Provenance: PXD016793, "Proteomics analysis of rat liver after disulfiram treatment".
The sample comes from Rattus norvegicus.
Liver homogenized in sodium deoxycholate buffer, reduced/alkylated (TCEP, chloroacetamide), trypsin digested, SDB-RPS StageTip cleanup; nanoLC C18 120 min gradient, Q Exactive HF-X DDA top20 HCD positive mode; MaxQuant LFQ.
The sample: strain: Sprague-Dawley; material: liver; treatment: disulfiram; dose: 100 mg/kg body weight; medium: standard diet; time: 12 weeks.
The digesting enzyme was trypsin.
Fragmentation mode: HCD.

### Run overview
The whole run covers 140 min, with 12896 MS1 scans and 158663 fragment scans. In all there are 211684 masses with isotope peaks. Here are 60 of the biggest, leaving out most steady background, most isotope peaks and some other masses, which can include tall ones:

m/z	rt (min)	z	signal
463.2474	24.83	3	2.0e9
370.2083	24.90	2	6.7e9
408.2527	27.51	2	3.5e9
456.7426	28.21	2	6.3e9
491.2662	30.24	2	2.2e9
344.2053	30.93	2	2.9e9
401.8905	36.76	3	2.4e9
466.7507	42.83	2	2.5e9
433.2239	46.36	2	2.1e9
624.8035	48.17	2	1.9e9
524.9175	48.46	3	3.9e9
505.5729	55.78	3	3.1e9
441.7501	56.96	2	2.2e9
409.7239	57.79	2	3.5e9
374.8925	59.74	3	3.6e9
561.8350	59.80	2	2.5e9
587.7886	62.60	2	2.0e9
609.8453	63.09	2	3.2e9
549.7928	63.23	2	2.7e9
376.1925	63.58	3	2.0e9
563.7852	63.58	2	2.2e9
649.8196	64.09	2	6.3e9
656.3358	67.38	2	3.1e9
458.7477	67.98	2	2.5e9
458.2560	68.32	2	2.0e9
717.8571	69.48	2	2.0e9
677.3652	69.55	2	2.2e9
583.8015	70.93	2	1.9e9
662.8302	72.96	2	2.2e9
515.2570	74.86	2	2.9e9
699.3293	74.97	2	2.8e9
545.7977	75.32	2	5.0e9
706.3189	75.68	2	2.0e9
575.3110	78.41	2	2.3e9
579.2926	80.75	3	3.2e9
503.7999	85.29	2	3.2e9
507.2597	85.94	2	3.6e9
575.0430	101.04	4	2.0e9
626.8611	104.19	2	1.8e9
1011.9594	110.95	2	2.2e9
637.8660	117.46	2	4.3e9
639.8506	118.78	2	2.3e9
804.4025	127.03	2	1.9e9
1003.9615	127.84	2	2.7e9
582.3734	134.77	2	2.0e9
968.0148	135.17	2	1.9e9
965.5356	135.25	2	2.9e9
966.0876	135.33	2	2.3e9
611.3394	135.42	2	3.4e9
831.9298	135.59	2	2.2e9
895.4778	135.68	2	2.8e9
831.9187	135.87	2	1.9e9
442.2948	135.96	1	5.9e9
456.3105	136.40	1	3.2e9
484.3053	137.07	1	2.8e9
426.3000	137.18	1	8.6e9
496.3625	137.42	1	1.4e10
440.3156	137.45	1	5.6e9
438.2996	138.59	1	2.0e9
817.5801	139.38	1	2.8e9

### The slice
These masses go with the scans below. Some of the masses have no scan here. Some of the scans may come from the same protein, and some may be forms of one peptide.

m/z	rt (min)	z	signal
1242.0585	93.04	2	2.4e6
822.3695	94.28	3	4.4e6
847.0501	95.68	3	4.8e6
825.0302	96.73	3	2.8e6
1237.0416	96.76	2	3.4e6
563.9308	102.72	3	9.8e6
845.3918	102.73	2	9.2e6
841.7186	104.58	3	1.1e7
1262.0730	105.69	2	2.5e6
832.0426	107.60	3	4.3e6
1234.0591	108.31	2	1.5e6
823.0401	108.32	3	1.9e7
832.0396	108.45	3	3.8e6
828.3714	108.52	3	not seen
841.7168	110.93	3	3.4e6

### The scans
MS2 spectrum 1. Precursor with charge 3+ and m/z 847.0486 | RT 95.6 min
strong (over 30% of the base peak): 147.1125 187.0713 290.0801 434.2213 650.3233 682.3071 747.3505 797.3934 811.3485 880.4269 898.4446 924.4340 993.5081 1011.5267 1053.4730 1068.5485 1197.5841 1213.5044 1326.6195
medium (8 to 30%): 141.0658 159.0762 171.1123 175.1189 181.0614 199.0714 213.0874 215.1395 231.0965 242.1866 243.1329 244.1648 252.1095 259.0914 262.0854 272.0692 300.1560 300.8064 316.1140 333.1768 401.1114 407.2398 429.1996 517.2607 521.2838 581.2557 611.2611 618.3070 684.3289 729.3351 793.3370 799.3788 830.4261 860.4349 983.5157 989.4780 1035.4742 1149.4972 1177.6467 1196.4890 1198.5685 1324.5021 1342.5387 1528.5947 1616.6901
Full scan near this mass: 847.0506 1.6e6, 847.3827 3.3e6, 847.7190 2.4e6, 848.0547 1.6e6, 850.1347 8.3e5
Candidate: VIH(+57.02)NEFTLGEEC(+57.02)ELETM(+15.99)TGEK
Confidence: 65%
Other contenders: (+57.02)-VIHNEFTLGEEC(+57.02)ELETM(+15.99)TGEK (5%)
Source protein: Fatty acid-binding protein, liver (Fabp1, P02692), if the peptide is right
Explained peaks for the first candidate:
* 147.1125 = y1
* 333.1768 = y3
* 434.2213 = y4
* 581.2557 = y5
* 682.3071 = y6
* 811.3485 = y7
* 924.4340 = y8
* 1053.4730 = y9
* 1213.5044 = y10
* 1342.5387 = y11
* 1528.5947 = y13
* 407.2398 = b3
* 521.2838 = b4
* 650.3233 = b5
* 797.3934 = b6
* 898.4446 = b7
* 1011.5267 = b8
* 1068.5485 = b9
* 1197.5841 = b10
* 1326.6195 = b11
* 517.2607 = y5-CH4SO
* 618.3070 = y6-CH4SO
* 747.3505 = y7-CH4SO
* 793.3370 = y7-H2O
* 860.4349 = y8-CH4SO
* 989.4780 = y9-CH4SO
* 1035.4742 = y9-H2O
* 1196.4890 = y10-NH3
* 880.4269 = b7-H2O
* 993.5081 = b8-H2O
* 141.0658 = TG-H2O internal
* 159.0762 = TG internal
* 171.1123 = LG internal
* 187.0713 = GE internal
* 213.0874 = ET-H2O internal
* 215.1395 = TL internal
* 231.0965 = ET internal
* 243.1329 = EL internal
* 259.0914 = EE internal
* 262.0854 = EC(+57.02)-CO internal
* 272.0692 = EC(+57.02)-H2O internal
* 290.0801 = EC(+57.02) internal
* 300.1560 = LGE internal
* 316.1140 = GEE internal
* 429.1996 = LGEE internal

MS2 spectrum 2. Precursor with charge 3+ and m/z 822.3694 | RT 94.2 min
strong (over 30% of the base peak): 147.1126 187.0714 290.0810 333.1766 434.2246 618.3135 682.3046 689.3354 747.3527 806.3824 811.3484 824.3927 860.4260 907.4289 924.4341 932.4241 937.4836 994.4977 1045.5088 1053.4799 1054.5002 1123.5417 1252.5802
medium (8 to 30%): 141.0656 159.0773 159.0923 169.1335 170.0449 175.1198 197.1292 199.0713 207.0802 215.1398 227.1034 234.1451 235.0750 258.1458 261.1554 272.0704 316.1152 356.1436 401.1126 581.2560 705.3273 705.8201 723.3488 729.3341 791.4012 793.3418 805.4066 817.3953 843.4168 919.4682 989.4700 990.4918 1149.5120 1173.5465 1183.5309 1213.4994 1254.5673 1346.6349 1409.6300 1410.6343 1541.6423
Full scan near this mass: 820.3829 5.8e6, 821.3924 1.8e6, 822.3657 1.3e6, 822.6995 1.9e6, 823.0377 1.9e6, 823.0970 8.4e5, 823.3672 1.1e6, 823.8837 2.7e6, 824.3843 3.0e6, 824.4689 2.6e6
Candidate: VIHN(-17.03)EFTLGEEC(+57.02)ELETM(+15.99)TGEK
Confidence: 70%
Source protein: Fatty acid-binding protein, liver (Fabp1, P02692), if the peptide is right
Explained peaks:
* 147.1126 = y1
* 333.1766 = y3
* 434.2246 = y4
* 581.2560 = y5
* 682.3046 = y6
* 811.3484 = y7
* 924.4341 = y8
* 1053.4799 = y9
* 1213.4994 = y10
* 723.3488 = b6
* 824.3927 = b7
* 937.4836 = b8
* 994.4977 = b9
* 1123.5417 = b10
* 1252.5802 = b11
* 1541.6423 = b13
* 258.1458 = y2-H2O
* 747.3527 = y7-CH4SO
* 793.3418 = y7-H2O
* 1149.5120 = y10-CH4SO
* 705.3273 = b6-H2O
* 806.3824 = b7-H2O
* 919.4682 = b8-H2O
* 141.0656 = TG-H2O internal
* 159.0773 = TG internal
* 187.0714 = GE internal
* 197.1292 = TL-H2O internal
* 215.1398 = TL internal
* 272.0704 = EC(+57.02)-H2O internal
* 290.0810 = EC(+57.02) internal
* 316.1152 = GEE internal

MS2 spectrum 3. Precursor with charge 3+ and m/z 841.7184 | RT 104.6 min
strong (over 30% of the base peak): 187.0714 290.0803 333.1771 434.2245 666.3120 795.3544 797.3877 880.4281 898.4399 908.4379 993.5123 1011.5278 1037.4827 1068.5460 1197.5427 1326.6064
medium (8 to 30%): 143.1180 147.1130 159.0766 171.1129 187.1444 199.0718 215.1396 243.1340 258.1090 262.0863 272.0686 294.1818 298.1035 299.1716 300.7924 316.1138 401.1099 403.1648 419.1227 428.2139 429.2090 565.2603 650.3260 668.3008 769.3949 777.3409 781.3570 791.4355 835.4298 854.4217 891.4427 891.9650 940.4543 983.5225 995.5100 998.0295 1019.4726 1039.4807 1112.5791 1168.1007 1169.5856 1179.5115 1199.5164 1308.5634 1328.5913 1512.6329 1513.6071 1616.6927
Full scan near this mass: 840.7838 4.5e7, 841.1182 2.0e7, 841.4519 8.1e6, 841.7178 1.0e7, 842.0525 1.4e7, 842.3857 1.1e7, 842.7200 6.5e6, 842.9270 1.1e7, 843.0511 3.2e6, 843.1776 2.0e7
Candidate: VIH(+57.02)NEFTLGEEC(+57.02)ELETMTGEK
Confidence: 55%
Other contenders: (+57.02)-VIHNEFTLGEEC(+57.02)ELETMTGEK (10%); VIHNE(+57.02)FTLGEEC(+57.02)ELETMTGEK (5%)
Source protein: Fatty acid-binding protein, liver (Fabp1, P02692), if the peptide is right
Explained peaks for the first candidate:
* 147.1130 = y1
* 333.1771 = y3
* 434.2245 = y4
* 565.2603 = y5
* 666.3120 = y6
* 795.3544 = y7
* 908.4379 = y8
* 1037.4827 = y9
* 1512.6329 = y13
* 650.3260 = b5
* 797.3877 = b6
* 898.4399 = b7
* 1011.5278 = b8
* 1068.5460 = b9
* 777.3409 = y7-H2O
* 1019.4726 = y9-H2O
* 1179.5115 = y10-H2O
* 880.4281 = b7-H2O
* 993.5123 = b8-H2O
* 769.3949 = a6
* 143.1180 = LG-CO internal
* 159.0766 = TG internal
* 171.1129 = LG internal
* 187.0714 = GE internal
* 187.1444 = TL-CO internal
* 215.1396 = TL internal
* 243.1340 = EL internal
* 262.0863 = EC(+57.02)-CO internal
* 272.0686 = EC(+57.02)-H2O internal
* 290.0803 = EC(+57.02) internal
* 298.1035 = GEE-H2O internal
* 316.1138 = GEE internal
* 401.1099 = EEC(+57.02)-H2O internal
* 403.1648 = C(+57.02)EL internal
* 419.1227 = EEC(+57.02) internal

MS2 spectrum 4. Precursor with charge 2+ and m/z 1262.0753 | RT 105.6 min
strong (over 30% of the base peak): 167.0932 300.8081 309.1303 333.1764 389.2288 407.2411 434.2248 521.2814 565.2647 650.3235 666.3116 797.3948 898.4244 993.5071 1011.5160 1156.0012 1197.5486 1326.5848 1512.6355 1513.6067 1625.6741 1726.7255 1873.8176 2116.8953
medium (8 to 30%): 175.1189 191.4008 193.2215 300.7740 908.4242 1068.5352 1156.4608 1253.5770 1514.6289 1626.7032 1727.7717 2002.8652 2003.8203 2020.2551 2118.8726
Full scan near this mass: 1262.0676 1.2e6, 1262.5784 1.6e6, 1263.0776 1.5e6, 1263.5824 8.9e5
Candidate: (+57.02)-VIHNEFTLGEEC(+57.02)ELETMTGEK
Confidence: 45%
Other contenders: VIH(+57.02)NEFTLGEEC(+57.02)ELETMTGEK (30%)
Source protein: Fatty acid-binding protein, liver (Fabp1, P02692), if the peptide is right
Explained peaks for the first candidate:
* 333.1764 = y3
* 434.2248 = y4
* 565.2647 = y5
* 666.3116 = y6
* 908.4242 = y8
* 1512.6355 = y13
* 1625.6741 = y14
* 1726.7255 = y15
* 1873.8176 = y16
* 2002.8652 = y17
* 2116.8953 = y18
* 407.2411 = b3
* 521.2814 = b4
* 650.3235 = b5
* 797.3948 = b6
* 898.4244 = b7
* 1011.5160 = b8
* 1068.5352 = b9
* 389.2288 = b3-H2O
* 993.5071 = b8-H2O
* 1253.5770 = prec-NH3++

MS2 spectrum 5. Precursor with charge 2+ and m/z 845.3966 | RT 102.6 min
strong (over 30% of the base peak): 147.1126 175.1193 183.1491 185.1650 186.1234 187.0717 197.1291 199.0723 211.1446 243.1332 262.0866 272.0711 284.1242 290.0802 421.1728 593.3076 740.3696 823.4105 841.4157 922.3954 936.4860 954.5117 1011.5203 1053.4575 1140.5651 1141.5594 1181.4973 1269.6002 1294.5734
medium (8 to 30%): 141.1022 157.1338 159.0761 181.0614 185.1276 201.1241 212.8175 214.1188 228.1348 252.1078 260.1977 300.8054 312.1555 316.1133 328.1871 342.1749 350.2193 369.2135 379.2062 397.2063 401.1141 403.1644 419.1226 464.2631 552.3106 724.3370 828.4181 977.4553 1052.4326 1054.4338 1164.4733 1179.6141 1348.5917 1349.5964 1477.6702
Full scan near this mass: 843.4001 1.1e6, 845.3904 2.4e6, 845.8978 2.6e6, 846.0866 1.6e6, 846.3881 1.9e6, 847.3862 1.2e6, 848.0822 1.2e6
Candidate: VIHNEFTLGEEC(+57.02)EL
Confidence: 99%
Source protein: Fatty acid-binding protein, liver (Fabp1, P02692)
Explained peaks:
* 421.1728 = y3
* 350.2193 = b3
* 464.2631 = b4
* 593.3076 = b5
* 740.3696 = b6
* 841.4157 = b7
* 954.5117 = b8
* 1011.5203 = b9
* 1140.5651 = b10
* 1269.6002 = b11
* 243.1332 = y2-H2O
* 403.1644 = y3-H2O
* 823.4105 = b7-H2O
* 936.4860 = b8-H2O
* 185.1650 = a2
* 316.1133 = GEE internal
* 401.1141 = EEC(+57.02)-H2O internal
* 419.1226 = EEC(+57.02) internal
* 1141.5594 = b10 isotope

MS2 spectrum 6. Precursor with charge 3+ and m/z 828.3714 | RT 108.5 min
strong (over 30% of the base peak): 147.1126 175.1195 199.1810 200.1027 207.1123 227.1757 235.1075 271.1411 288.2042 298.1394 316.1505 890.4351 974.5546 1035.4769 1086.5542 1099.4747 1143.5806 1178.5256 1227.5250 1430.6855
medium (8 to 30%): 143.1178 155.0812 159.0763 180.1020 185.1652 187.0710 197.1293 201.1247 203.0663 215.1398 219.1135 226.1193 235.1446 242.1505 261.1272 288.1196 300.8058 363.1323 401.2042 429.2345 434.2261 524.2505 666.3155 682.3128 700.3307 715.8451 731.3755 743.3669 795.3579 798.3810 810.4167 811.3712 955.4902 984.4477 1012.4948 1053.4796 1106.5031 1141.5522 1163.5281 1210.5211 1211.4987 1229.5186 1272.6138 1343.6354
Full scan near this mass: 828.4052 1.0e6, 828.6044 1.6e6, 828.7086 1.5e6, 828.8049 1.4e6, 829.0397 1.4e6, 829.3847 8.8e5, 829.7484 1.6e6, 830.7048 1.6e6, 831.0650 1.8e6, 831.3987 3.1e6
Candidate: VIHN(+0.98)EFTLGEEC(+57.02)ELETM(+15.99)TGEK
Confidence: 75%
Source protein: Fatty acid-binding protein, liver (Fabp1, P02692), if the peptide is right
Explained peaks:
* 147.1126 = y1
* 434.2261 = y4
* 682.3128 = y6
* 1053.4796 = y9
* 955.4902 = b8
* 1141.5522 = b10
* 316.1505 = y3-NH3
* 1035.4769 = y9-H2O
* 185.1652 = a2

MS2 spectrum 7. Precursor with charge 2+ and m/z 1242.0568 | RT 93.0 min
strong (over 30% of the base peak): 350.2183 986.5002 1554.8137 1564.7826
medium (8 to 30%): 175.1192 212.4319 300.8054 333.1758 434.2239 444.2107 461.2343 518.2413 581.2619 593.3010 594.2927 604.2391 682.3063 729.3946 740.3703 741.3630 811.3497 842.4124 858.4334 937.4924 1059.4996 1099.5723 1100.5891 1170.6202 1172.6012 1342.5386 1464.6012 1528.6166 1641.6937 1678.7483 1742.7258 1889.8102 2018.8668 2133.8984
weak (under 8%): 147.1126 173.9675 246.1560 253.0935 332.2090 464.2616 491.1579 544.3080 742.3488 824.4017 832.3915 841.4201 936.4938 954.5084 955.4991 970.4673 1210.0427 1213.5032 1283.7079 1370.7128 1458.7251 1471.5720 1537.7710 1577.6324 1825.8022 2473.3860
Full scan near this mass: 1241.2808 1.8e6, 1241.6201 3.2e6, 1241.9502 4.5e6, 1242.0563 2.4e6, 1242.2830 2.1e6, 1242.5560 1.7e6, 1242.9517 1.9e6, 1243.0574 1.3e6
Candidate: VIHNEFTLGEEC(+57.02)ELETM(+15.99)TGEK isolated at M+1
Confidence: 90%
Source protein: Fatty acid-binding protein, liver (Fabp1, P02692)
Explained peaks:
* 147.1126 = y1
* 333.1758 = y3
* 434.2239 = y4
* 581.2619 = y5
* 682.3063 = y6
* 811.3497 = y7
* 1213.5032 = y10
* 1342.5386 = y11
* 1528.6166 = y13
* 1641.6937 = y14
* 1742.7258 = y15
* 1889.8102 = y16
* 2018.8668 = y17
* 350.2183 = b3
* 464.2616 = b4
* 593.3010 = b5
* 740.3703 = b6
* 841.4201 = b7
* 954.5084 = b8
* 1678.7483 = y15-CH4SO
* 1825.8022 = y16-CH4SO
* 332.2090 = b3-H2O
* 824.4017 = b7-NH3
* 936.4938 = b8-H2O
* 937.4924 = b8-H2O isotope

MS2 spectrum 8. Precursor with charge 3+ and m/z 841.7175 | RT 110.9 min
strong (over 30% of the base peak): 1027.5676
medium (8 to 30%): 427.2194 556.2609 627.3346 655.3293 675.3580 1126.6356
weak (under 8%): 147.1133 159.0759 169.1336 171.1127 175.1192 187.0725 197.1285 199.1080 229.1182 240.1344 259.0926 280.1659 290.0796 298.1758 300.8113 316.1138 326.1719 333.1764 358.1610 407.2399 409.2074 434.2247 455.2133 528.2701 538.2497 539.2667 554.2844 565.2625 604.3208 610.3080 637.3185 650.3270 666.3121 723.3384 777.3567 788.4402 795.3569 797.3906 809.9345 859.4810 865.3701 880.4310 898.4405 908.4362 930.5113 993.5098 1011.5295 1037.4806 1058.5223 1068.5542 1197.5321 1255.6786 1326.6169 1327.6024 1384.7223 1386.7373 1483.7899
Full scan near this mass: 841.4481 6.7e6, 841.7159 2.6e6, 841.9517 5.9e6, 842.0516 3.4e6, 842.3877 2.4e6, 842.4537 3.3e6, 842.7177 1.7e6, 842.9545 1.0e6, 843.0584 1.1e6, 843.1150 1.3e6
Candidate: VIH(+57.02)NEFTLGEEC(+57.02)ELETMTGEK
Confidence: 45%
Other contenders: (+57.02)-VIHNEFTLGEEC(+57.02)ELETMTGEK (30%)
Source protein: Fatty acid-binding protein, liver (Fabp1, P02692), if the peptide is right
Explained peaks for the first candidate:
* 147.1133 = y1
* 333.1764 = y3
* 434.2247 = y4
* 565.2625 = y5
* 666.3121 = y6
* 795.3569 = y7
* 908.4362 = y8
* 1037.4806 = y9
* 1197.5321 = y10
* 407.2399 = b3
* 650.3270 = b5
* 797.3906 = b6
* 898.4405 = b7
* 1011.5295 = b8
* 1068.5542 = b9
* 1326.6169 = b11
* 777.3567 = y7-H2O
* 880.4310 = b7-H2O
* 993.5098 = b8-H2O

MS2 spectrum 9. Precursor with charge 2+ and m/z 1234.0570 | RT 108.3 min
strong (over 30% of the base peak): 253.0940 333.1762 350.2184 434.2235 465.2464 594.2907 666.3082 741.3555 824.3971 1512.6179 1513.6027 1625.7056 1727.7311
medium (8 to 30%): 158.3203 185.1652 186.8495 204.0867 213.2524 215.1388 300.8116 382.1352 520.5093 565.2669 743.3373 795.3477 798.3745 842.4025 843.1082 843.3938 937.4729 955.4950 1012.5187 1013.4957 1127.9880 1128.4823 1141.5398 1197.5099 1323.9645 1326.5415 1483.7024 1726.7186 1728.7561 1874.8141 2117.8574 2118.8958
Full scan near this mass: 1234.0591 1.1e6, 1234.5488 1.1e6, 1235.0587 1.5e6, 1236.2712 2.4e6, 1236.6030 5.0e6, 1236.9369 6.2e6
Candidate: VIHN(+0.98)EFTLGEEC(+57.02)ELETMTGEK
Confidence: 99%
Source protein: Fatty acid-binding protein, liver (Fabp1, P02692)
Explained peaks:
* 333.1762 = y3
* 434.2235 = y4
* 565.2669 = y5
* 666.3082 = y6
* 795.3477 = y7
* 1197.5099 = y10
* 1326.5415 = y11
* 1512.6179 = y13
* 1625.7056 = y14
* 1726.7186 = y15
* 2117.8574 = y18
* 1127.9880 = y19++
* 350.2184 = b3
* 465.2464 = b4
* 594.2907 = b5
* 741.3555 = b6
* 842.4025 = b7
* 955.4950 = b8
* 1012.5187 = b9
* 1141.5398 = b10
* 824.3971 = b7-H2O
* 937.4729 = b8-H2O
* 185.1652 = a2
* 215.1388 = TL internal
* 253.0940 = HN(+0.98) internal
* 382.1352 = HN(+0.98)E internal
* 1128.4823 = y19++ isotope
* 1727.7311 = y15 isotope

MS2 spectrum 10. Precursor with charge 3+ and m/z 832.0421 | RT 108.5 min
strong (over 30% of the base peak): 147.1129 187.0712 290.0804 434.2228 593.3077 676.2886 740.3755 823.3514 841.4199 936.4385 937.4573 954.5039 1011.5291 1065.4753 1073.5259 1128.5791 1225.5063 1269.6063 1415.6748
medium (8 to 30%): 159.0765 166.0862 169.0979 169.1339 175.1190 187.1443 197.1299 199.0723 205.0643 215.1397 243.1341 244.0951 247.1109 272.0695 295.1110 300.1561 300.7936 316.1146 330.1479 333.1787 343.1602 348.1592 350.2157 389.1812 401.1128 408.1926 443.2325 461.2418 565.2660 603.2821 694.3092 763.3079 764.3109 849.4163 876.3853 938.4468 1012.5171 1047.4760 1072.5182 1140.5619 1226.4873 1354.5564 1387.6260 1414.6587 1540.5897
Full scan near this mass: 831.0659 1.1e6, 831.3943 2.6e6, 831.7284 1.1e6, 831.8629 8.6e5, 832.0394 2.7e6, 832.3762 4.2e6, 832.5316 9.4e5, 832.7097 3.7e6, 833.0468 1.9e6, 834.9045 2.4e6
Compared with scan 9, this peptide measures about 27.01 Da heavier. The peaks in common include that scan's b3, y3, y4 and y5.
Candidate: VIHNEFTLGEEC(+57.02)ELET(+27.99)MTGEK
Confidence: 90%
Source protein: Fatty acid-binding protein, liver (Fabp1, P02692)
Explained peaks:
* 147.1129 = y1
* 333.1787 = y3
* 434.2228 = y4
* 565.2660 = y5
* 694.3092 = y6
* 823.3514 = y7
* 936.4385 = y8
* 1065.4753 = y9
* 1225.5063 = y10
* 1354.5564 = y11
* 1540.5897 = y13
* 350.2157 = b3
* 593.3077 = b5
* 740.3755 = b6
* 841.4199 = b7
* 954.5039 = b8
* 1011.5291 = b9
* 1140.5619 = b10
* 1269.6063 = b11
* 676.2886 = y6-H2O
* 1047.4760 = y9-H2O
* 159.0765 = TG internal
* 187.0712 = GE internal
* 187.1443 = TL-CO internal
* 197.1299 = TL-H2O internal
* 215.1397 = TL internal
* 243.1341 = EL internal
* 244.0951 = NE internal
* 272.0695 = EC(+57.02)-H2O internal
* 290.0804 = EC(+57.02) internal
* 300.1561 = LGE internal
* 316.1146 = GEE internal

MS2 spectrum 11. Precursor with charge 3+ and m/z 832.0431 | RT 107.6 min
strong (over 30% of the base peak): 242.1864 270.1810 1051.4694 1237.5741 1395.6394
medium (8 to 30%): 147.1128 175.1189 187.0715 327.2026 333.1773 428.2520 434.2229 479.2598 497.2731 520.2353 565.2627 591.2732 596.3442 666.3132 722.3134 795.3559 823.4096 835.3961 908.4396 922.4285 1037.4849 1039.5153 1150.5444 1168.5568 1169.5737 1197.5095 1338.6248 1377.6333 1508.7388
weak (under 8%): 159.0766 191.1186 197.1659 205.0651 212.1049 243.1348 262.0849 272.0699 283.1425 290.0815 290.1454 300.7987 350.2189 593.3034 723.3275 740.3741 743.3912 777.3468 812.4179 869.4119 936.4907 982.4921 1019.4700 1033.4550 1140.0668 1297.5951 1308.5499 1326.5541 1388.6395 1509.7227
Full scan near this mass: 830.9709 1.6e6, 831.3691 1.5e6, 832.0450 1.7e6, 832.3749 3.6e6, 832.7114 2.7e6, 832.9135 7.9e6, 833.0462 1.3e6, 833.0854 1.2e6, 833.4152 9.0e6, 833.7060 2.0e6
Same precursor as scan 10. A modification may sit on another residue here, which would move the fragments between the two sites. Shared peaks include scan 10's b3, b5, b6, y1, y3, y4 and y5.
Candidate: VIHNEFT(+27.99)LGEEC(+57.02)ELETMTGEK
Confidence: 85%
Source protein: Fatty acid-binding protein, liver (Fabp1, P02692)
Explained peaks:
* 147.1128 = y1
* 333.1773 = y3
* 434.2229 = y4
* 565.2627 = y5
* 666.3132 = y6
* 795.3559 = y7
* 908.4396 = y8
* 1037.4849 = y9
* 1197.5095 = y10
* 1326.5541 = y11
* 350.2189 = b3
* 593.3034 = b5
* 740.3741 = b6
* 869.4119 = b7
* 982.4921 = b8
* 1039.5153 = b9
* 1168.5568 = b10
* 1297.5951 = b11
* 777.3468 = y7-H2O
* 1019.4700 = y9-H2O
* 1308.5499 = y11-H2O
* 1150.5444 = b10-H2O

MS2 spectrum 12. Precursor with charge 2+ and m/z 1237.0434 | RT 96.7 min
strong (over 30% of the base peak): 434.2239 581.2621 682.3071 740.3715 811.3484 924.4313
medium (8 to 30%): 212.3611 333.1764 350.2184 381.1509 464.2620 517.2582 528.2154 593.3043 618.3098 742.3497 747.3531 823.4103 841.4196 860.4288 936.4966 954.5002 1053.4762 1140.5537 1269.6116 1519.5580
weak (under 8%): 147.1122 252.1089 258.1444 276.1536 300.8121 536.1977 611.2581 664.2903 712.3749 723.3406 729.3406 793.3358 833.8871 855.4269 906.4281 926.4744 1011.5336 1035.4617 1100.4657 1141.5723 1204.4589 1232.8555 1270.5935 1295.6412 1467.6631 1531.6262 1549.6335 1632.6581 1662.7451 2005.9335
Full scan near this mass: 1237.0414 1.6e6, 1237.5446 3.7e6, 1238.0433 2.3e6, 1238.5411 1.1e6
Compared with scan 9, this peptide measures about 5.97 Da heavier. Shared peaks include that scan's b3, y3 and y4.
Candidate: VIHNEFTLGEEC(+47.98)ELETM(+15.99)TGEK
Confidence: 90%
Source protein: Fatty acid-binding protein, liver (Fabp1, P02692)
Explained peaks:
* 147.1122 = y1
* 276.1536 = y2
* 333.1764 = y3
* 434.2239 = y4
* 581.2621 = y5
* 682.3071 = y6
* 811.3484 = y7
* 924.4313 = y8
* 1053.4762 = y9
* 1204.4589 = y10
* 1519.5580 = y13
* 1632.6581 = y14
* 350.2184 = b3
* 464.2620 = b4
* 593.3043 = b5
* 740.3715 = b6
* 841.4196 = b7
* 954.5002 = b8
* 1011.5336 = b9
* 1140.5537 = b10
* 1269.6116 = b11
* 1549.6335 = b13
* 1662.7451 = b14
* 258.1444 = y2-H2O
* 517.2582 = y5-CH4SO
* 618.3098 = y6-CH4SO
* 664.2903 = y6-H2O
* 747.3531 = y7-CH4SO
* 793.3358 = y7-H2O
* 860.4288 = y8-CH4SO
* 906.4281 = y8-H2O
* 1035.4617 = y9-H2O
* 723.3406 = b6-NH3
* 823.4103 = b7-H2O
* 936.4966 = b8-H2O
* 1531.6262 = b13-H2O
* 712.3749 = a6
* 252.1089 = HN internal
* 381.1509 = HNE internal
* 528.2154 = HNEF internal

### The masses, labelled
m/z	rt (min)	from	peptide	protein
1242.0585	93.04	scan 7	VIHNEFTLGEEC(+57.02)ELETM(+15.99)TGEK isolated at M+1	Fabp1
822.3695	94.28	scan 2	VIHN(-17.03)EFTLGEEC(+57.02)ELETM(+15.99)TGEK (uncertain)	Fabp1, if the peptide is right
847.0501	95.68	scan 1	VIH(+57.02)NEFTLGEEC(+57.02)ELETM(+15.99)TGEK (uncertain)	Fabp1, if the peptide is right
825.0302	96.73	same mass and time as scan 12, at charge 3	VIHNEFTLGEEC(+47.98)ELETM(+15.99)TGEK	Fabp1
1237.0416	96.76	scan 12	VIHNEFTLGEEC(+47.98)ELETM(+15.99)TGEK	Fabp1
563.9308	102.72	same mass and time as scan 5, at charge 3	VIHNEFTLGEEC(+57.02)EL	Fabp1
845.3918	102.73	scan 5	VIHNEFTLGEEC(+57.02)EL	Fabp1
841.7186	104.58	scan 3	VIH(+57.02)NEFTLGEEC(+57.02)ELETMTGEK (uncertain)	Fabp1, if the peptide is right
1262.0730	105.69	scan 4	(+57.02)-VIHNEFTLGEEC(+57.02)ELETMTGEK (only a guess)	Fabp1, if the peptide is right
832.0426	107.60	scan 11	VIHNEFT(+27.99)LGEEC(+57.02)ELETMTGEK	Fabp1
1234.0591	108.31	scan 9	VIHN(+0.98)EFTLGEEC(+57.02)ELETMTGEK	Fabp1
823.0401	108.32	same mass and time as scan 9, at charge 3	VIHN(+0.98)EFTLGEEC(+57.02)ELETMTGEK	Fabp1
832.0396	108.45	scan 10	VIHNEFTLGEEC(+57.02)ELET(+27.99)MTGEK	Fabp1
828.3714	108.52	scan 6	VIHN(+0.98)EFTLGEEC(+57.02)ELETM(+15.99)TGEK (uncertain)	Fabp1, if the peptide is right
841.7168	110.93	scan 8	VIH(+57.02)NEFTLGEEC(+57.02)ELETMTGEK (only a guess)	Fabp1, if the peptide is right

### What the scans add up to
- Scans 5, 7, 9, 10, 11 and 12: 2 peptides of Fatty acid-binding protein, liver (Fabp1, P02692). These scans cover residues 58-78 of its 127 residues. Scans 1, 2, 3, 4, 6 and 8 may belong here too.